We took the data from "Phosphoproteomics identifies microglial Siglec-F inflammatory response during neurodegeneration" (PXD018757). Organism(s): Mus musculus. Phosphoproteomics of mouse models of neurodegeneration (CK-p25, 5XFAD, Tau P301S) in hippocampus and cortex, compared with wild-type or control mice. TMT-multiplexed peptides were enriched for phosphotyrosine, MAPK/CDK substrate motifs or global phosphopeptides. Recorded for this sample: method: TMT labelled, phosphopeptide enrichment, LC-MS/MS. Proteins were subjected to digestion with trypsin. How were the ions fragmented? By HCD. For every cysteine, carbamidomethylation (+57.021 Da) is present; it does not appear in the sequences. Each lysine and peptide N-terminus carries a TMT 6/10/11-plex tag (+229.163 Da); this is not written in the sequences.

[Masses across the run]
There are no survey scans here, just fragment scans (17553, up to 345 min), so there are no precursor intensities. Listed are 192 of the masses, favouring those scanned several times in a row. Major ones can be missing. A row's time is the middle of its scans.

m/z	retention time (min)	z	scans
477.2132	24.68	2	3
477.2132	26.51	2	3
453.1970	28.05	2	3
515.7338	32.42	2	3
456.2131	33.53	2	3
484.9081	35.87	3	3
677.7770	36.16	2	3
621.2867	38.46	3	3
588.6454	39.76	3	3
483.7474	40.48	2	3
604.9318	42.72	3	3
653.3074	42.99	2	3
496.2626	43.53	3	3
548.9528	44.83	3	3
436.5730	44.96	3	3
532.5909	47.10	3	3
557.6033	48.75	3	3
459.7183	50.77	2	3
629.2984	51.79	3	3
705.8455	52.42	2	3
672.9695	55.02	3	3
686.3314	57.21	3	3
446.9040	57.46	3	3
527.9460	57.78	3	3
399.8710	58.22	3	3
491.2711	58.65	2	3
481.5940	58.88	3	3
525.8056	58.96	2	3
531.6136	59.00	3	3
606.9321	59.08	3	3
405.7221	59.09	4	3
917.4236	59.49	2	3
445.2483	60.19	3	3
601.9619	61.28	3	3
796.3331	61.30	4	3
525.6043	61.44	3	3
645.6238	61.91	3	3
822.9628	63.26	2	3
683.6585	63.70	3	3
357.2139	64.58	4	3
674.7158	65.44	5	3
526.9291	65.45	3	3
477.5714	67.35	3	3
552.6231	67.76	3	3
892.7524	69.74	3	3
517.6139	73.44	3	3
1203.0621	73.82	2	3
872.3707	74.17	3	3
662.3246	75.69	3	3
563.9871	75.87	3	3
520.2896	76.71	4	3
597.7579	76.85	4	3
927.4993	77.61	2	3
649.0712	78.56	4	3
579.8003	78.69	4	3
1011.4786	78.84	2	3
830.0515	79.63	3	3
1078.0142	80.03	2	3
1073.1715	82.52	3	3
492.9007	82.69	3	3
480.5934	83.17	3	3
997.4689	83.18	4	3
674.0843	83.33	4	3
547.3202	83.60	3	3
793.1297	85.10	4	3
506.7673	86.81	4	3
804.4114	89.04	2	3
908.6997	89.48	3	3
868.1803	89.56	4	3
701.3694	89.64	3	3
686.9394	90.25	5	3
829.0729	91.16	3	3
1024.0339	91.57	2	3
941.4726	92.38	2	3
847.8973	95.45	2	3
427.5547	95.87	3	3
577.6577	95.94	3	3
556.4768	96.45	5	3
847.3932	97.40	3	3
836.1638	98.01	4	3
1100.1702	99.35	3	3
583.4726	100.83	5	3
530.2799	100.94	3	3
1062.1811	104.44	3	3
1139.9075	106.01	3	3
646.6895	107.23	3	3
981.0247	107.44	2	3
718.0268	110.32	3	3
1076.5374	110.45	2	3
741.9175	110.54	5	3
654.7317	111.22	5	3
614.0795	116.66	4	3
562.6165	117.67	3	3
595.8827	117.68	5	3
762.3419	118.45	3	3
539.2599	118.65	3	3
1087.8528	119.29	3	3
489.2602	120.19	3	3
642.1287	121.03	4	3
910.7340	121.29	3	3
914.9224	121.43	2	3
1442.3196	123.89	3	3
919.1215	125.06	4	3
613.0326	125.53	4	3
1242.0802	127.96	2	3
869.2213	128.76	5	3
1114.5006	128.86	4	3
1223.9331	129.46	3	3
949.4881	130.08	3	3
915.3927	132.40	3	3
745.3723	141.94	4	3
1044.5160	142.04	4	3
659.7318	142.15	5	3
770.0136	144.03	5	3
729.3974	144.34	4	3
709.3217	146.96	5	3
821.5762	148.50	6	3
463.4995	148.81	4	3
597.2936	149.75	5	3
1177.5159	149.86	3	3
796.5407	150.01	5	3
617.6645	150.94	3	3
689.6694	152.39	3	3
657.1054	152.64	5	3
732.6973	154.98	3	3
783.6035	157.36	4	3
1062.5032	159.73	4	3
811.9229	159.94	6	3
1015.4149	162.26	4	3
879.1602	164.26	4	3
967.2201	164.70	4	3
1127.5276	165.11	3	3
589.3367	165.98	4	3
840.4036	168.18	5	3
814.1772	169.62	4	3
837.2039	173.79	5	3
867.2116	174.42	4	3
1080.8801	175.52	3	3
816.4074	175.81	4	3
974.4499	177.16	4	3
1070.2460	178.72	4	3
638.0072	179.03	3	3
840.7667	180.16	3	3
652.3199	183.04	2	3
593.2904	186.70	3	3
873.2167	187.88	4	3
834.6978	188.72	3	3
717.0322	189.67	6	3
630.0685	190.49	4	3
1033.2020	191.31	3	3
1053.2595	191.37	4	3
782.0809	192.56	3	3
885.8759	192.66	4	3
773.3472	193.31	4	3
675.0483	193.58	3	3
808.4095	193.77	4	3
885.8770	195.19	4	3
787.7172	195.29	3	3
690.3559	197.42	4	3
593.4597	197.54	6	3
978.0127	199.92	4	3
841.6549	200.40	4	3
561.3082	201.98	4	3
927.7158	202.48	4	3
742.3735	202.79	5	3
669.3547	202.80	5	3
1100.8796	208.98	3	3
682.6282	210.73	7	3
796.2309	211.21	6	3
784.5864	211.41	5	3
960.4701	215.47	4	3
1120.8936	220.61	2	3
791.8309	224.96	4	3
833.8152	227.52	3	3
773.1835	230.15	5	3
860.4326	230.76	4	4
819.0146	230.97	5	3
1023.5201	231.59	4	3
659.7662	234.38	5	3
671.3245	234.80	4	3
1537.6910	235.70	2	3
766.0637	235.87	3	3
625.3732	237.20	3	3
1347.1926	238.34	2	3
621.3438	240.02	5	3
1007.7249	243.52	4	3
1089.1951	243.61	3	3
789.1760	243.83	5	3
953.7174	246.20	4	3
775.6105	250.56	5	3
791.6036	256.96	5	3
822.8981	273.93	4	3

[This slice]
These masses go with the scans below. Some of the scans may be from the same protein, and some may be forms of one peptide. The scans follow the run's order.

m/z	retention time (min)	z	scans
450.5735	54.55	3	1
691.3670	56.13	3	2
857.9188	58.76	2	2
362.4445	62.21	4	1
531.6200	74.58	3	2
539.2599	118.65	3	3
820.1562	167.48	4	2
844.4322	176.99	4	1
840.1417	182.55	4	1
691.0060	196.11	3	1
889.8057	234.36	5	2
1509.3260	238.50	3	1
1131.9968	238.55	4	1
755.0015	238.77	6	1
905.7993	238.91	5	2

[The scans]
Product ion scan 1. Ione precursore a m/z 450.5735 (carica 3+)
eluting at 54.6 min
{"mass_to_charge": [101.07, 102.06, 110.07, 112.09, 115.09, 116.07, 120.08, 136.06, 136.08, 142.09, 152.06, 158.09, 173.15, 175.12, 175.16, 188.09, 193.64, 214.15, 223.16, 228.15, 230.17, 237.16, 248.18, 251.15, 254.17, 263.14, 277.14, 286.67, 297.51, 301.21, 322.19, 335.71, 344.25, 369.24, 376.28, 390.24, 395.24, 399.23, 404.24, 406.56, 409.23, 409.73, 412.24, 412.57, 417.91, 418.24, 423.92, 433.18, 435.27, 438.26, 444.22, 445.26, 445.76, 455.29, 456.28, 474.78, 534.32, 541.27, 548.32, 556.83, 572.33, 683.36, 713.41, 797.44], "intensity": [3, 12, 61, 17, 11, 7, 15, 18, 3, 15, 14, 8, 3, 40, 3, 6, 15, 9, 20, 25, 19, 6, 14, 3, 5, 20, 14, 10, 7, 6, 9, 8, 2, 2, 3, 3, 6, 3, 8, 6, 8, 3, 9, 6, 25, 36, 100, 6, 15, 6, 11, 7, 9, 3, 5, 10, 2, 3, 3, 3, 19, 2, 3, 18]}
Interpreted peaks: y1 at 175.12; y2 at 322.19; y3 at 435.27; y4 at 572.33; y4^2 at 286.67; y6 at 797.44; y6^2 at 399.23; b1^2 at 193.64; b2^2 at 277.14; y1-NH3 at 158.09; y3-NH3 at 418.24; y5-NH3 at 683.36; b2-H3PO4 at 455.29; b2-H3PO4^2 at 228.15; b5-H3PO4^2 at 409.23; prec-H3PO4^3 at 417.91; internal HL-CO at 223.16; internal HL at 251.15; Q immonium at 101.07; H immonium at 110.07; R-NH3 immonium at 112.09; F immonium at 120.08; whole tag at 230.17
Call: RS(ph)PQHLFR 99%
Protein: Adenylate cyclase type 2 (Adcy2, Q80TL1)

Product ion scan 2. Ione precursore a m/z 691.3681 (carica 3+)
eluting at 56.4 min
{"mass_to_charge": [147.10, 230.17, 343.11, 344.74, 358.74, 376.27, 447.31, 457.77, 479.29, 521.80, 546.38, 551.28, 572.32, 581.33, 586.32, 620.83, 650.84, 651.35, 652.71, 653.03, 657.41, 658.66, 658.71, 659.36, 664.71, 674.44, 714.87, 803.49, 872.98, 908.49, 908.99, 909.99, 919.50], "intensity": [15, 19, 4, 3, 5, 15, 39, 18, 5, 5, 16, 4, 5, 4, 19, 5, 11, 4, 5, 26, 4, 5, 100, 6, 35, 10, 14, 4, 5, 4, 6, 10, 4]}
Interpreted peaks: y1 at 376.27; y2 at 447.31; y3 at 546.38; y4 at 674.44; y5 at 803.49; b2^2 at 358.74; y4-NH3 at 657.41; b4-H3PO4^2 at 457.77; b6-H3PO4^2 at 521.80; b7-H3PO4^2 at 586.32; b8-H3PO4^2 at 650.84; b9-H3PO4^2 at 714.87; prec-H3PO4^3 at 658.71; whole tag at 230.17
Call: KEES(ph)AGEEQVAK 99%
Protein: Neurofilament light polypeptide (Nefl, P08551)

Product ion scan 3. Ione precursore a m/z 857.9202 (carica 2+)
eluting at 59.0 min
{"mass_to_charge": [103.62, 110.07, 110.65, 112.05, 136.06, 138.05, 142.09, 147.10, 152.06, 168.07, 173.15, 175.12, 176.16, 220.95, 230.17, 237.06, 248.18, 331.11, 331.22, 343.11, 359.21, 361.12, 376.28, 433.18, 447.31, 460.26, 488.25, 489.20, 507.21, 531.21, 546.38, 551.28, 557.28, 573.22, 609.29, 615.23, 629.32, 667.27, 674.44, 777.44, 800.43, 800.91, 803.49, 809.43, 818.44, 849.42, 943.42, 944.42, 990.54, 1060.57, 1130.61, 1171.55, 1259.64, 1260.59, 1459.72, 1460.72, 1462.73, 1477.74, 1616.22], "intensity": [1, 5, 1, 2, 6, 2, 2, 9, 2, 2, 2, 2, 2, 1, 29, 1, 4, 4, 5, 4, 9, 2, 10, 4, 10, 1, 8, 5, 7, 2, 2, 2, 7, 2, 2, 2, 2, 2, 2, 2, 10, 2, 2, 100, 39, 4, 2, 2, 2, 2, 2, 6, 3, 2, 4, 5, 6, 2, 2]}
Against scan 2, this peptide measures about 357.26 Da lighter. The peaks in common include that scan's y1, y2, y3, y4 and y5.
Interpreted peaks: y1 at 376.28; y2 at 447.31; y3 at 546.38; y4 at 674.44; y5 at 803.49; y8 at 1060.57; b1 at 359.21; b2 at 488.25; b3-H3PO4 at 557.28; b7-H3PO4 at 943.42; a1 at 331.22; a2 at 460.26; whole tag at 230.17
Call: EES(ph)AGEEQVAK 99%
Protein: Neurofilament light polypeptide (Nefl, P08551)

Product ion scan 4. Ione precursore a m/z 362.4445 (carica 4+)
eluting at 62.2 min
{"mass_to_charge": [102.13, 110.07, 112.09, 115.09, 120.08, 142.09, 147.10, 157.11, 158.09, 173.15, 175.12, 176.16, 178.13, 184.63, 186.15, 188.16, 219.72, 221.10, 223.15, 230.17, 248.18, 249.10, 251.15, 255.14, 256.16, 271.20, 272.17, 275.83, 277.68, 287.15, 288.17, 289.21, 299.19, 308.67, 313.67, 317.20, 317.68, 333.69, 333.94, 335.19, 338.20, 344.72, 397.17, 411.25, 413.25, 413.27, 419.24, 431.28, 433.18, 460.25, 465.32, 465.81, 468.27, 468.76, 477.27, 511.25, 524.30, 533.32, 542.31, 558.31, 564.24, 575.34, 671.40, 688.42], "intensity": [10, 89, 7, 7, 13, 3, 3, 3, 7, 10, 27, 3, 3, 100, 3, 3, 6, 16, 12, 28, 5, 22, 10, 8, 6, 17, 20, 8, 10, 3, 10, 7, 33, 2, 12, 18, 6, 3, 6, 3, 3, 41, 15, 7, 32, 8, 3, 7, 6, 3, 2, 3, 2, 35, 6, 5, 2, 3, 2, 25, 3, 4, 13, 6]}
Interpreted peaks: y1 at 175.12; y2 at 272.17; y4 at 575.34; y4^2 at 288.17; y5 at 688.42; y5^2 at 344.72; y6^2 at 413.25; y6^3 at 275.83; y7^2 at 477.27; b1 at 397.17; y1-H2O at 157.11; y1-NH3 at 158.09; y2-NH3 at 255.14; y3-NH3 at 411.25; y4-NH3 at 558.31; y5-NH3 at 671.40; y7-NH3^2 at 468.76; b3-H3PO4 at 524.30; internal HL-CO at 223.15; internal HL at 251.15; H immonium at 110.07; R-NH3 immonium at 112.09; F immonium at 120.08; whole tag at 230.17
Call: S(ph)PQHLFRPR 99%
Protein: Adenylate cyclase type 2 (Adcy2, Q80TL1)

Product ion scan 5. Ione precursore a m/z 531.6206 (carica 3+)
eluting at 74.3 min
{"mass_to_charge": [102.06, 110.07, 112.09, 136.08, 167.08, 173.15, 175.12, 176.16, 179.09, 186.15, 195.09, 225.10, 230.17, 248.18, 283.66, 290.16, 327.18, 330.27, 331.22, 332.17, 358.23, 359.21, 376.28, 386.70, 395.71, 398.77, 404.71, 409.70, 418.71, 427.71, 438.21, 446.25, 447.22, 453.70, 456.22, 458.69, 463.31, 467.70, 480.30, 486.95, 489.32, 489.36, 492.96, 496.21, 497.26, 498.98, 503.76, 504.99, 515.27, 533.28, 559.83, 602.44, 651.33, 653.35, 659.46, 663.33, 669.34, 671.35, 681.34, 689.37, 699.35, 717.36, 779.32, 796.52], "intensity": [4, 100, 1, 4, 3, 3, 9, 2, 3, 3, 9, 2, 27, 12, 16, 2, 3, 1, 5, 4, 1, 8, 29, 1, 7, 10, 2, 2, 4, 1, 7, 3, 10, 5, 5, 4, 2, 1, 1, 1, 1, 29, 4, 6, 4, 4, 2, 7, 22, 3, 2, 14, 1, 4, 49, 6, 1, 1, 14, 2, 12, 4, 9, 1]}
Interpreted peaks: y1 at 376.28; y2 at 489.36; y3 at 602.44; y4 at 659.46; y5 at 796.52; y5^2 at 398.77; b1 at 359.21; b2 at 446.25; b6^2 at 467.70; b7^2 at 496.21; b3-H3PO4 at 515.27; b5-H3PO4 at 699.35; b5-H2O at 779.32; b6-H3PO4^2 at 418.71; b6-H2O^2 at 458.69; b7-H3PO4^2 at 447.22; b8-H3PO4^2 at 503.76; a1 at 331.22; internal HG at 195.09; internal SH at 225.10; E immonium at 102.06; H immonium at 110.07; whole tag at 230.17
Call: ESS(ph)PSHGLLK 75%; ESSPS(ph)HGLLK 20%
These differ only in where the modification sits.
Protein: Deubiquitinating protein VCPIP1 (Vcpip1, Q8CDG3)

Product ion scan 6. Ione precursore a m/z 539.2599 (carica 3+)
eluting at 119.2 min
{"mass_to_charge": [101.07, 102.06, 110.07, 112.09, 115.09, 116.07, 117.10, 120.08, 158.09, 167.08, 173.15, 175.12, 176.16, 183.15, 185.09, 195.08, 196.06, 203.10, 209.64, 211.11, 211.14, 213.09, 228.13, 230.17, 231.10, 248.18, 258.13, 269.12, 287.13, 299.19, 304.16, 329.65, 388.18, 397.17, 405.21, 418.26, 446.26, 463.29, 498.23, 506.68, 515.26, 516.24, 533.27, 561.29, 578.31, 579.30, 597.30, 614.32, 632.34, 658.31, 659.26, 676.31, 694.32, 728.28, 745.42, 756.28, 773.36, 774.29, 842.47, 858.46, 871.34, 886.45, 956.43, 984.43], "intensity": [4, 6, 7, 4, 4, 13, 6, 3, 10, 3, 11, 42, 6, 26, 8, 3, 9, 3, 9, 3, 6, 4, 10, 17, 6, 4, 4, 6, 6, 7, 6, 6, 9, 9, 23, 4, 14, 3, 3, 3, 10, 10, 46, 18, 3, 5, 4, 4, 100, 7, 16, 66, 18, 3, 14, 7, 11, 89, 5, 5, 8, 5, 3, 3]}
Interpreted peaks: y1 at 175.12; y2 at 304.16; y3 at 405.21; y4 at 533.27; y5 at 632.34; y6 at 745.42; y7 at 842.47; b1 at 397.17; b3 at 659.26; b4 at 774.29; b5 at 871.34; b6 at 984.43; y1-NH3 at 158.09; y2-NH3 at 287.13; y3-NH3 at 388.18; y4-H2O at 515.26; y4-H2O^2 at 258.13; y5-H2O at 614.32; b2-H3PO4 at 446.26; b3-H3PO4 at 561.29; b4-H3PO4 at 676.31; b4-H2O at 756.28; b5-H3PO4 at 773.36; b6-H3PO4 at 886.45; a2 at 516.24; a6 at 956.43; internal PI-CO at 183.15; internal DP-CO at 185.09; internal TE-CO at 203.10; internal PI at 211.14; internal DP at 213.09; internal VQ at 228.13; internal TE at 231.10; Q immonium at 101.07; E immonium at 102.06; R-NH3 immonium at 112.09; F immonium at 120.08; whole tag at 230.17
Call: S(ph)FDDPIVQTER 99%
Protein: Heat shock 70 kDa protein 4L (Hspa4l, P48722)

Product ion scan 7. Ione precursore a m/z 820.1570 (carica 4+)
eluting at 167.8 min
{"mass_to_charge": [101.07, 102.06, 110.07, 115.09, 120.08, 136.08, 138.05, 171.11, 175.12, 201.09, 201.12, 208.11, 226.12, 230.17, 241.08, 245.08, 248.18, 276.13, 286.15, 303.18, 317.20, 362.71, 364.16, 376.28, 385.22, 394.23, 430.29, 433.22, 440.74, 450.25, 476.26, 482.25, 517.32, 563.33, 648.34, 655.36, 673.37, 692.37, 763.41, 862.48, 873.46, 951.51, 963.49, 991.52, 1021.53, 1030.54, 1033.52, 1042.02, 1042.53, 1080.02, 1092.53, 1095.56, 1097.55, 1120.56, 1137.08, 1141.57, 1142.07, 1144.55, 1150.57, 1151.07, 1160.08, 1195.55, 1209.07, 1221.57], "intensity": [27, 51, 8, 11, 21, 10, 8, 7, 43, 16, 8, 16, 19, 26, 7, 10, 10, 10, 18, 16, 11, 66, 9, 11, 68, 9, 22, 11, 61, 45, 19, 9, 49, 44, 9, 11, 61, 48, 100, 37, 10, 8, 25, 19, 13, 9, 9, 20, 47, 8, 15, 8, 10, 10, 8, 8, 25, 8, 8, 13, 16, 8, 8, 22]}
Interpreted peaks: y1 at 175.12; y2 at 303.18; y3 at 450.25; y4 at 563.33; y5 at 692.37; y6 at 763.41; y7 at 862.48; y8 at 991.52; y9 at 1120.56; y18^2 at 1042.02; y20^2 at 1141.57; b1 at 317.20; b2 at 430.29; b3 at 517.32; b9 at 1195.55; y2-NH3 at 286.15; y3-NH3 at 433.22; y18-NH3^2 at 1033.52; b5-H3PO4 at 673.37; b18-H3PO4^2 at 1030.54; internal VA at 171.11; internal AE at 201.09; internal LS at 201.12; internal PQ at 226.12; internal DE at 245.08; internal FQ at 276.13; internal PPRPAE at 648.34; Q immonium at 101.07; E immonium at 102.06; F immonium at 120.08; whole tag at 230.17; y18^2 iso1 at 1042.53
Call: SLSSS(ph)PQAQPPRPAELSDEEVAELFQR 65%; SLSS(ph)SPQAQPPRPAELSDEEVAELFQR 35%
These differ only in where the modification sits.
Protein: GRIP1-associated protein 1 (Gripap1, Q8VD04)

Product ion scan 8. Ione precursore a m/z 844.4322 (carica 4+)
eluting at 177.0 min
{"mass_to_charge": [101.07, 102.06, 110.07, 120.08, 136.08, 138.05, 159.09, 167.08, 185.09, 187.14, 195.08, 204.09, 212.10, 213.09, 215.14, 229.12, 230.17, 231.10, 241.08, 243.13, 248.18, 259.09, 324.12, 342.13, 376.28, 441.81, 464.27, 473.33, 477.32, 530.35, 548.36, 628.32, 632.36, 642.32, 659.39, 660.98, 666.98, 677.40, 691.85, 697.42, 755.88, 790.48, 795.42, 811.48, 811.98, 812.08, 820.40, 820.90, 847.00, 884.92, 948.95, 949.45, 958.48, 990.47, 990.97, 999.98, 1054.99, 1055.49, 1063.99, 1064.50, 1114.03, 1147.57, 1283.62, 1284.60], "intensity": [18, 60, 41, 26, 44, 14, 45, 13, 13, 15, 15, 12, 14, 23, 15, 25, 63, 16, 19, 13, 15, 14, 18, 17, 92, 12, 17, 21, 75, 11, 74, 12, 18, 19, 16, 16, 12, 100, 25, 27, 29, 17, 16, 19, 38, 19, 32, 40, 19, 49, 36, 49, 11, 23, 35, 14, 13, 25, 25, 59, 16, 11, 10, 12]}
Interpreted peaks: y1 at 376.28; y2 at 477.32; y3 at 548.36; y4 at 677.40; y5 at 790.48; b2 at 464.27; b4 at 632.36; b5 at 795.42; b6 at 958.48; b9 at 1283.62; b9^2 at 642.32; b10^2 at 691.85; b11^2 at 755.88; b12^2 at 820.40; b13^2 at 884.92; b14^2 at 948.95; b16^2 at 1063.99; y3-H2O at 530.35; y4-H2O at 659.39; b15-H2O^2 at 990.47; b15-NH3^2 at 990.97; b16-H2O^2 at 1054.99; b16-NH3^2 at 1055.49; internal TI-CO at 187.14; internal TE-H2O at 213.09; internal TI at 215.14; internal EV at 229.12; internal TE at 231.10; internal EE-H2O at 241.08; internal IE at 243.13; internal EE at 259.09; Q immonium at 101.07; E immonium at 102.06; H immonium at 110.07; F immonium at 120.08; Y immonium at 136.08; whole tag at 230.17; b12^2 iso1 at 820.90; b14^2 iso1 at 949.45; b16^2 iso1 at 1064.50
Call: SFPAYYTSHVQEEQTEVEETIEATK 99%
Protein: Neurofilament light polypeptide (Nefl, P08551)

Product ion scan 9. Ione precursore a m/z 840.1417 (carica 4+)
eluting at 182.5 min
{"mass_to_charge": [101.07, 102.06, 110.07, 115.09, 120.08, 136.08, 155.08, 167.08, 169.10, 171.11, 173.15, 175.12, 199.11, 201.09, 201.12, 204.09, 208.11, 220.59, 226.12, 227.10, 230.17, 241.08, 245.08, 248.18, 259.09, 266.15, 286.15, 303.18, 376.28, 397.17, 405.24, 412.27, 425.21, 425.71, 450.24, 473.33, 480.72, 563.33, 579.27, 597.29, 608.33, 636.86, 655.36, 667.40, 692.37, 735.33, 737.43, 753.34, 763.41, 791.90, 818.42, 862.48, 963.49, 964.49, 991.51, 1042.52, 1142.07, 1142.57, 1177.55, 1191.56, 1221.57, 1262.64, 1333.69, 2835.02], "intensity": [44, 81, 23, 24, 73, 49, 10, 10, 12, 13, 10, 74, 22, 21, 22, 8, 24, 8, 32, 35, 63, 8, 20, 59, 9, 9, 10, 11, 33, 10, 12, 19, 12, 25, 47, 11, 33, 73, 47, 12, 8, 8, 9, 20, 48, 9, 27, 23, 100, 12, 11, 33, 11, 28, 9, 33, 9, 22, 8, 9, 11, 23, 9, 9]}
Interpreted peaks: y1 at 175.12; y2 at 303.18; y3 at 450.24; y4 at 563.33; y5 at 692.37; y6 at 763.41; y7 at 862.48; b1 at 397.17; b3 at 597.29; y2-NH3 at 286.15; b2-H3PO4 at 412.27; b3-H2O at 579.27; b5-H3PO4 at 753.34; b9-H3PO4 at 1177.55; Q immonium at 101.07; E immonium at 102.06; F immonium at 120.08; whole tag at 230.17
Call: S(ph)LSSS(ph)PQAQPPRPAELSDEEVAELFQR 60%; S(ph)LSS(ph)SPQAQPPRPAELSDEEVAELFQR 25%; S(ph)LS(ph)SSPQAQPPRPAELSDEEVAELFQR 10%
These differ only in where the modification sits.
Protein: GRIP1-associated protein 1 (Gripap1, Q8VD04)

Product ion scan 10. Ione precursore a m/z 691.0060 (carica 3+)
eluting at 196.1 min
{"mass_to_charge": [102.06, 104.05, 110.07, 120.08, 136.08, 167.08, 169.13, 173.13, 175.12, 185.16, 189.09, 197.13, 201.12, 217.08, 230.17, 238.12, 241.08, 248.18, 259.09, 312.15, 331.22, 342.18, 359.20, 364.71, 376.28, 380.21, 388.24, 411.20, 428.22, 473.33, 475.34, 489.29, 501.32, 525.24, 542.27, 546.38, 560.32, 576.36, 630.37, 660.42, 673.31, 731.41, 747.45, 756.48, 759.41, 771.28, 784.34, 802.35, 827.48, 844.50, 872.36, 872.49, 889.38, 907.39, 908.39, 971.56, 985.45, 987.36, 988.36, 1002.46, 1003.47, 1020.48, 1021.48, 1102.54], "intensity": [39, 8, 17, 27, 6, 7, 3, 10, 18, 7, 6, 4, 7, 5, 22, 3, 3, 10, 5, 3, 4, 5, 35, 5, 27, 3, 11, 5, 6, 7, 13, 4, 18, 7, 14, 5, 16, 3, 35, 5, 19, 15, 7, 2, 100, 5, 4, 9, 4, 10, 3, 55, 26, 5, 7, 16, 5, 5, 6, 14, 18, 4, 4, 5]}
Interpreted peaks: y1 at 175.12; y3 at 359.20; y6 at 771.28; y8 at 987.36; b1 at 331.22; b2 at 388.24; b3 at 501.32; b4 at 630.37; b5 at 759.41; b6 at 872.49; b7 at 971.56; y3-NH3 at 342.18; y4-H3PO4 at 428.22; y5-H3PO4 at 542.27; y6-H3PO4 at 673.31; y7-H3PO4 at 802.35; y8-H3PO4 at 889.38; y9-H3PO4 at 1002.46; a3 at 473.33; a5 at 731.41; a6 at 844.50; internal LS-CO at 173.13; internal SE-CO at 189.09; internal LS at 201.12; internal SE at 217.08; internal EE-H2O at 241.08; internal EE at 259.09; E immonium at 102.06; M immonium at 104.05; whole tag at 230.17; y8 iso1 at 988.36
Call: TGLEELVLSEMNS(ph)PSR 99%
Protein: GRIP1-associated protein 1 (Gripap1, Q8VD04)

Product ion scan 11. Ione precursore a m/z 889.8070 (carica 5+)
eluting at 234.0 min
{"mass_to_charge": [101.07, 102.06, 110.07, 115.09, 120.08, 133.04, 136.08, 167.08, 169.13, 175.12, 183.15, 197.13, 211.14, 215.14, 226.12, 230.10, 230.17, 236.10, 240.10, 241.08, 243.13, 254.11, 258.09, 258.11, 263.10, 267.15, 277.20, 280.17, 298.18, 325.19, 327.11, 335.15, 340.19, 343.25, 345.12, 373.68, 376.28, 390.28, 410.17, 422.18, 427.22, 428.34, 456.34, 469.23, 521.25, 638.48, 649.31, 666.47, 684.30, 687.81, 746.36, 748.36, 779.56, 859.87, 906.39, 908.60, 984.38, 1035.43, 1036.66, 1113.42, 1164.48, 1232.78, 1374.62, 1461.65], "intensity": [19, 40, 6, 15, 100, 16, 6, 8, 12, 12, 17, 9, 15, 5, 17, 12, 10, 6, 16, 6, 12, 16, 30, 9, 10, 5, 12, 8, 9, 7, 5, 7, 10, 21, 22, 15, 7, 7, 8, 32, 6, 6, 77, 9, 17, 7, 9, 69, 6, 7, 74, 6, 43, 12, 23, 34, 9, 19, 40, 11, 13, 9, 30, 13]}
Interpreted peaks: y1 at 175.12; y2 at 335.15; y3 at 422.18; y4 at 521.25; y5 at 649.31; y6 at 746.36; y6^2 at 373.68; y7 at 906.39; y8 at 1035.43; y9 at 1164.48; y11 at 1374.62; y11^2 at 687.81; y12 at 1461.65; y14^2 at 859.87; b1 at 343.25; b2 at 456.34; b4 at 666.47; b5 at 779.56; b6 at 908.60; b7 at 1036.66; b9 at 1232.78; a2 at 428.34; a4 at 638.48; internal PV-CO at 169.13; internal IP-CO at 183.15; internal PV at 197.13; internal IP at 211.14; internal LE-CO at 215.14; internal QP at 226.12; internal PC-CO at 230.10; internal EQ-H2O at 240.10; internal LE at 243.13; internal PC at 258.09; internal EQ at 258.11; internal FD at 263.10; internal PVT-H2O at 280.17; internal PVT at 298.18; internal QPV at 325.19; internal PCS-H2O at 327.11; internal PLE at 340.19; internal PCS at 345.12; internal FFD at 410.17; internal PVTE at 427.22; internal PLEE at 469.23; internal PCSPLE at 684.30; Q immonium at 101.07; E immonium at 102.06; F immonium at 120.08; C(cam) immonium at 133.04; whole tag at 230.17
Call: LIPLLEQPVTEDDS(ph)EEEFFDAPCSPLEECPQVSCR 55%; LIPLLEQPVT(ph)EDDSEEEFFDAPCSPLEECPQVSCR 40%
These differ only in where the modification sits.
Protein: Intermembrane lipid transfer protein VPS13A (Vps13a, Q5H8C4)

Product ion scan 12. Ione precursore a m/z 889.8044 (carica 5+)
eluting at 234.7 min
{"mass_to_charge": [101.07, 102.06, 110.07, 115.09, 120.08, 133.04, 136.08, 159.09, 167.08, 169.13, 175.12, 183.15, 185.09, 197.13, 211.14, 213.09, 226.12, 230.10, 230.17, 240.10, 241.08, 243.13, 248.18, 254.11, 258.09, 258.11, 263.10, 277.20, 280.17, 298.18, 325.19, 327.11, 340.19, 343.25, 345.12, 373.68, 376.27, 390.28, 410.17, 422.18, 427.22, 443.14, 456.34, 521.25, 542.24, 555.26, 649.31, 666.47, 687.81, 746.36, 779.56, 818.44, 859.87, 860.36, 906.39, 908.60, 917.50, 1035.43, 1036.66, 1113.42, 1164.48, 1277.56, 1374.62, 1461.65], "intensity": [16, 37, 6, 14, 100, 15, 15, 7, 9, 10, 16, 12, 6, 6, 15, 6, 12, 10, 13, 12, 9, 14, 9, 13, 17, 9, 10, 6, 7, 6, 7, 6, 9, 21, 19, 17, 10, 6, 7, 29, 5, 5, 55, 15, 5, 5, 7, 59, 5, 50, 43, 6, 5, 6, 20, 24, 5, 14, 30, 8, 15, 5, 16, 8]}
Interpreted peaks: y1 at 175.12; y3 at 422.18; y4 at 521.25; y5 at 649.31; y6 at 746.36; y6^2 at 373.68; y7 at 906.39; y8 at 1035.43; y9 at 1164.48; y10 at 1277.56; y11 at 1374.62; y11^2 at 687.81; y12 at 1461.65; y14^2 at 859.87; b1 at 343.25; b2 at 456.34; b4 at 666.47; b5 at 779.56; b6 at 908.60; b7 at 1036.66; internal SP-H2O at 167.08; internal PV-CO at 169.13; internal IP-CO at 183.15; internal SP at 185.09; internal PV at 197.13; internal IP at 211.14; internal QP at 226.12; internal PC-CO at 230.10; internal EQ-H2O at 240.10; internal LE at 243.13; internal PC at 258.09; internal EQ at 258.11; internal FD at 263.10; internal PVT-H2O at 280.17; internal PVT at 298.18; internal QPV at 325.19; internal PCS-H2O at 327.11; internal PLE at 340.19; internal PCS at 345.12; internal FFD at 410.17; internal PVTE at 427.22; internal PVTED at 542.24; internal PCSPL at 555.26; Q immonium at 101.07; E immonium at 102.06; F immonium at 120.08; C(cam) immonium at 133.04; whole tag at 230.17; y14^2 iso1 at 860.36
Call: LIPLLEQPVTEDDS(ph)EEEFFDAPCSPLEECPQVSCR 50%; LIPLLEQPVT(ph)EDDSEEEFFDAPCSPLEECPQVSCR 45%
These differ only in where the modification sits.
Protein: Intermembrane lipid transfer protein VPS13A (Vps13a, Q5H8C4)

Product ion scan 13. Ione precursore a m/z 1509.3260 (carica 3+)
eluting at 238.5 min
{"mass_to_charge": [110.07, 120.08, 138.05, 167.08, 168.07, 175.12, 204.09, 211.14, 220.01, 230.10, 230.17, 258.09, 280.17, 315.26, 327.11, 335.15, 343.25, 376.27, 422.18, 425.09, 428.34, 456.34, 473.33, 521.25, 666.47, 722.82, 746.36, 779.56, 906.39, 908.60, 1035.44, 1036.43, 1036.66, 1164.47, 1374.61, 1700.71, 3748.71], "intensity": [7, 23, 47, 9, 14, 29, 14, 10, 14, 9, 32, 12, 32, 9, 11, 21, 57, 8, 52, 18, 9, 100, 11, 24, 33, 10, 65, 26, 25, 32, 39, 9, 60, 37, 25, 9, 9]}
Interpreted peaks: y1 at 175.12; y2 at 335.15; y3 at 422.18; y4 at 521.25; y6 at 746.36; y7 at 906.39; y8 at 1035.44; y9 at 1164.47; y11 at 1374.61; b1 at 343.25; b2 at 456.34; b4 at 666.47; b5 at 779.56; b6 at 908.60; b7 at 1036.66; y14-H3PO4 at 1700.71; a1 at 315.26; a2 at 428.34; internal IP at 211.14; internal PC-CO at 230.10; internal PC at 258.09; internal PCS(ph) at 425.09; F immonium at 120.08; whole tag at 230.17
Call: LIPLLEQPVTEDDS(ph)EEEFFDAPCS(ph)PLEECPQVSCR with an M+1 precursor 45%; LIPLLEQPVT(ph)EDDSEEEFFDAPCS(ph)PLEECPQVSCR with an M+1 precursor 40%
These differ only in where the modification sits.
Protein: Intermembrane lipid transfer protein VPS13A (Vps13a, Q5H8C4)

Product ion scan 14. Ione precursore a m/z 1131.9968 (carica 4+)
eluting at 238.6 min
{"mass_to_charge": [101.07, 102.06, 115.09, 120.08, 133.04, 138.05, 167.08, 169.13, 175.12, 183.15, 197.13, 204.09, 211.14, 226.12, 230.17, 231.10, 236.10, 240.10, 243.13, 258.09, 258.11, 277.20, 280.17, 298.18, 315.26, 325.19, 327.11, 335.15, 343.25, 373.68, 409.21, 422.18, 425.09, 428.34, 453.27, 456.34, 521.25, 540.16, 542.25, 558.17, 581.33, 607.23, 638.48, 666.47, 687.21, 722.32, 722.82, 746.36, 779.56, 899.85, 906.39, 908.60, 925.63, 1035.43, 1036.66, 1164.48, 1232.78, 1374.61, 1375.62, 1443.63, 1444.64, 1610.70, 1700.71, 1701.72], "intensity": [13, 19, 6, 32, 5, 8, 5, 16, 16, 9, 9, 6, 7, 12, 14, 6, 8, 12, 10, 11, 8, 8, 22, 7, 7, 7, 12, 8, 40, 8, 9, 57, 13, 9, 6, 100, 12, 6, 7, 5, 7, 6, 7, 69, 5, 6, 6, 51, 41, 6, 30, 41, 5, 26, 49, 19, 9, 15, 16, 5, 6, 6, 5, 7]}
Interpreted peaks: y1 at 175.12; y2 at 335.15; y3 at 422.18; y4 at 521.25; y6 at 746.36; y6^2 at 373.68; y7 at 906.39; y8 at 1035.43; y9 at 1164.48; y11 at 1374.61; y14^2 at 899.85; b1 at 343.25; b2 at 456.34; b4 at 666.47; b5 at 779.56; b6 at 908.60; b7 at 1036.66; b9 at 1232.78; y12-H3PO4 at 1443.63; y12-H3PO4^2 at 722.32; y14-H3PO4 at 1700.71; a1 at 315.26; a2 at 428.34; a4 at 638.48; internal PV-CO at 169.13; internal IP-CO at 183.15; internal PV at 197.13; internal IP at 211.14; internal QP at 226.12; internal TE at 231.10; internal EQ-H2O at 240.10; internal LE at 243.13; internal PC at 258.09; internal EQ at 258.11; internal PVT-H2O at 280.17; internal PVT at 298.18; internal QPV at 325.19; internal PCS(ph) at 425.09; internal PLLE at 453.27; internal PVTED at 542.25; internal PLLEQ at 581.33; Q immonium at 101.07; E immonium at 102.06; F immonium at 120.08; C(cam) immonium at 133.04; whole tag at 230.17; y12-H3PO4^2 iso1 at 722.82; y11 iso1 at 1375.62; y12-H3PO4 iso1 at 1444.64; y14-H3PO4 iso1 at 1701.72
Call: LIPLLEQPVTEDDS(ph)EEEFFDAPCS(ph)PLEECPQVSCR 55%; LIPLLEQPVT(ph)EDDSEEEFFDAPCS(ph)PLEECPQVSCR 40%
These differ only in where the modification sits.
Protein: Intermembrane lipid transfer protein VPS13A (Vps13a, Q5H8C4)

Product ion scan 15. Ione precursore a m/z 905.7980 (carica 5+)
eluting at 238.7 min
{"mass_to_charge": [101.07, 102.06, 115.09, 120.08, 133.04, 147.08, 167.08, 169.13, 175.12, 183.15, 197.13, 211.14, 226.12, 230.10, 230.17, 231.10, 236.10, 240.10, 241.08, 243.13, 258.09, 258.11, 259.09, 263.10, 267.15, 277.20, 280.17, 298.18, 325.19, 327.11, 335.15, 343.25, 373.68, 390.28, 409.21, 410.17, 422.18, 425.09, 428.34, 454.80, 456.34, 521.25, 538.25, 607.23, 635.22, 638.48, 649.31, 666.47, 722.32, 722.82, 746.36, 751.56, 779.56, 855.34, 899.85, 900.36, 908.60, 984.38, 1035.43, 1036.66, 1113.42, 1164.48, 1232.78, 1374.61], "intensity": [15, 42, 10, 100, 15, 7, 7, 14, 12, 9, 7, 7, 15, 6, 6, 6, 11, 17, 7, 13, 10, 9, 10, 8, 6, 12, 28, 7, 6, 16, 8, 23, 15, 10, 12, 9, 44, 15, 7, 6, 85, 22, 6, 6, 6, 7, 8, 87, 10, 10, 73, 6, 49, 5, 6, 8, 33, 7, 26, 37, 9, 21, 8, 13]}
Interpreted peaks: y1 at 175.12; y2 at 335.15; y3 at 422.18; y4 at 521.25; y5 at 649.31; y6 at 746.36; y6^2 at 373.68; y8 at 1035.43; y9 at 1164.48; y11 at 1374.61; y14^2 at 899.85; b1 at 343.25; b2 at 456.34; b4 at 666.47; b5 at 779.56; b6 at 908.60; b7 at 1036.66; b9 at 1232.78; y12-H3PO4^2 at 722.32; a2 at 428.34; a4 at 638.48; a5 at 751.56; internal PV-CO at 169.13; internal IP-CO at 183.15; internal PV at 197.13; internal IP at 211.14; internal QP at 226.12; internal PC-CO at 230.10; internal TE at 231.10; internal EQ-H2O at 240.10; internal EE-H2O at 241.08; internal LE at 243.13; internal PC at 258.09; internal EQ at 258.11; internal EE at 259.09; internal FD at 263.10; internal PVT-H2O at 280.17; internal PVT at 298.18; internal QPV at 325.19; internal FFD at 410.17; internal PCS(ph) at 425.09; internal PCS(ph)PL at 635.22; Q immonium at 101.07; E immonium at 102.06; F immonium at 120.08; C(cam) immonium at 133.04; whole tag at 230.17; y12-H3PO4^2 iso1 at 722.82; y14^2 iso1 at 900.36
Call: LIPLLEQPVTEDDS(ph)EEEFFDAPCS(ph)PLEECPQVSCR 55%; LIPLLEQPVT(ph)EDDSEEEFFDAPCS(ph)PLEECPQVSCR 40%
These differ only in where the modification sits.
Protein: Intermembrane lipid transfer protein VPS13A (Vps13a, Q5H8C4)

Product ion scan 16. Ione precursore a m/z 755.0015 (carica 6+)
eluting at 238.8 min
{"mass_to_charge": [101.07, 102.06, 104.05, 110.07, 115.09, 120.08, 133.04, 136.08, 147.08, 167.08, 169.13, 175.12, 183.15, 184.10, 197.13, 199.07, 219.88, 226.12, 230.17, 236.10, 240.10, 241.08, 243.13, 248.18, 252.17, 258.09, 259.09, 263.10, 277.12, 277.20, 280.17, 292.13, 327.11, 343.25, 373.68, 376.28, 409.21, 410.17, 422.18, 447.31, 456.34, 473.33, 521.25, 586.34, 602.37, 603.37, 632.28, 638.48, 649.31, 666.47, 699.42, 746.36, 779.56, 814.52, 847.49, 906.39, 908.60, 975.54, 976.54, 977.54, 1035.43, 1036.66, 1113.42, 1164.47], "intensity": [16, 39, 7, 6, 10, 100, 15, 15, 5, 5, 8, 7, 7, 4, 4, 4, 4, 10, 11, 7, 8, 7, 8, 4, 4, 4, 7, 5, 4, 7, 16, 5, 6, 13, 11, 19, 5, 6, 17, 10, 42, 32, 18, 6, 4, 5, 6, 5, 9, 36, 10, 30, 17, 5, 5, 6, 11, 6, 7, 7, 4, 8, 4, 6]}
Interpreted peaks: y1 at 175.12; y3 at 422.18; y4 at 521.25; y5 at 649.31; y6 at 746.36; y6^2 at 373.68; y7 at 906.39; y8 at 1035.43; y9 at 1164.47; b1 at 343.25; b2 at 456.34; b4 at 666.47; b5 at 779.56; b6 at 908.60; b7 at 1036.66; y5-NH3 at 632.28; a4 at 638.48; internal PV-CO at 169.13; internal PV at 197.13; internal QP at 226.12; internal EE-H2O at 241.08; internal LE at 243.13; internal PC at 258.09; internal EE at 259.09; internal FD at 263.10; internal EF at 277.12; internal FFD at 410.17; Q immonium at 101.07; E immonium at 102.06; F immonium at 120.08; C(cam) immonium at 133.04; whole tag at 230.17
Call: LIPLLEQPVTEDDS(ph)EEEFFDAPCS(ph)PLEECPQVSCR 45%; LIPLLEQPVT(ph)EDDSEEEFFDAPCS(ph)PLEECPQVSCR 35%; LIPLLEQPVT(ph)EDDS(ph)EEEFFDAPCSPLEECPQVSCR 10%
These differ only in where the modification sits.
Protein: Intermembrane lipid transfer protein VPS13A (Vps13a, Q5H8C4)

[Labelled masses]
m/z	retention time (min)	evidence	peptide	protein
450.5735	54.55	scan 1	RS(ph)PQHLFR	Adcy2
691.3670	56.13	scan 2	KEES(ph)AGEEQVAK	Nefl
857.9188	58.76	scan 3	EES(ph)AGEEQVAK	Nefl
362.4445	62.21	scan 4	S(ph)PQHLFRPR	Adcy2
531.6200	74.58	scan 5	ESS(ph)PSHGLLK (site uncertain)	Vcpip1
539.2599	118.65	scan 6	S(ph)FDDPIVQTER	Hspa4l
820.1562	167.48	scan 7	SLSSS(ph)PQAQPPRPAELSDEEVAELFQR (site uncertain)	Gripap1
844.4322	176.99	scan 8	SFPAYYTSHVQEEQTEVEETIEATK	Nefl
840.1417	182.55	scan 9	S(ph)LSSS(ph)PQAQPPRPAELSDEEVAELFQR (site uncertain)	Gripap1
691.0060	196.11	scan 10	TGLEELVLSEMNS(ph)PSR	Gripap1
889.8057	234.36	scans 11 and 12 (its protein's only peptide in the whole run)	LIPLLEQPVTEDDS(ph)EEEFFDAPCSPLEECPQVSCR (site uncertain)	Vps13a (rests on one peptide)
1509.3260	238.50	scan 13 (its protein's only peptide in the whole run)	LIPLLEQPVTEDDS(ph)EEEFFDAPCS(ph)PLEECPQVSCR with an M+1 precursor (site uncertain)	Vps13a (rests on one peptide)
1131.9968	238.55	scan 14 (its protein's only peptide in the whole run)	LIPLLEQPVTEDDS(ph)EEEFFDAPCS(ph)PLEECPQVSCR (site uncertain)	Vps13a (rests on one peptide)
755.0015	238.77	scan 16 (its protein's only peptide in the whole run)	LIPLLEQPVTEDDS(ph)EEEFFDAPCS(ph)PLEECPQVSCR (site uncertain)	Vps13a (rests on one peptide)
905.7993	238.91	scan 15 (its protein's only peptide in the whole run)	LIPLLEQPVTEDDS(ph)EEEFFDAPCS(ph)PLEECPQVSCR (site uncertain)	Vps13a (rests on one peptide)

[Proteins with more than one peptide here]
- Scans 1 and 4: 2 peptides of Adenylate cyclase type 2 (Adcy2, Q80TL1). These scans cover residues 470-479 of its 1090 residues.
- Scans 2, 3 and 8: 3 peptides of Neurofilament light polypeptide (Nefl, P08551). These scans cover residues 439-463 and 529-540 of its 543 residues.
- Scans 7, 9 and 10: 2 peptides of GRIP1-associated protein 1 (Gripap1, Q8VD04). These scans cover residues 608-623 and 653-679 of its 806 residues.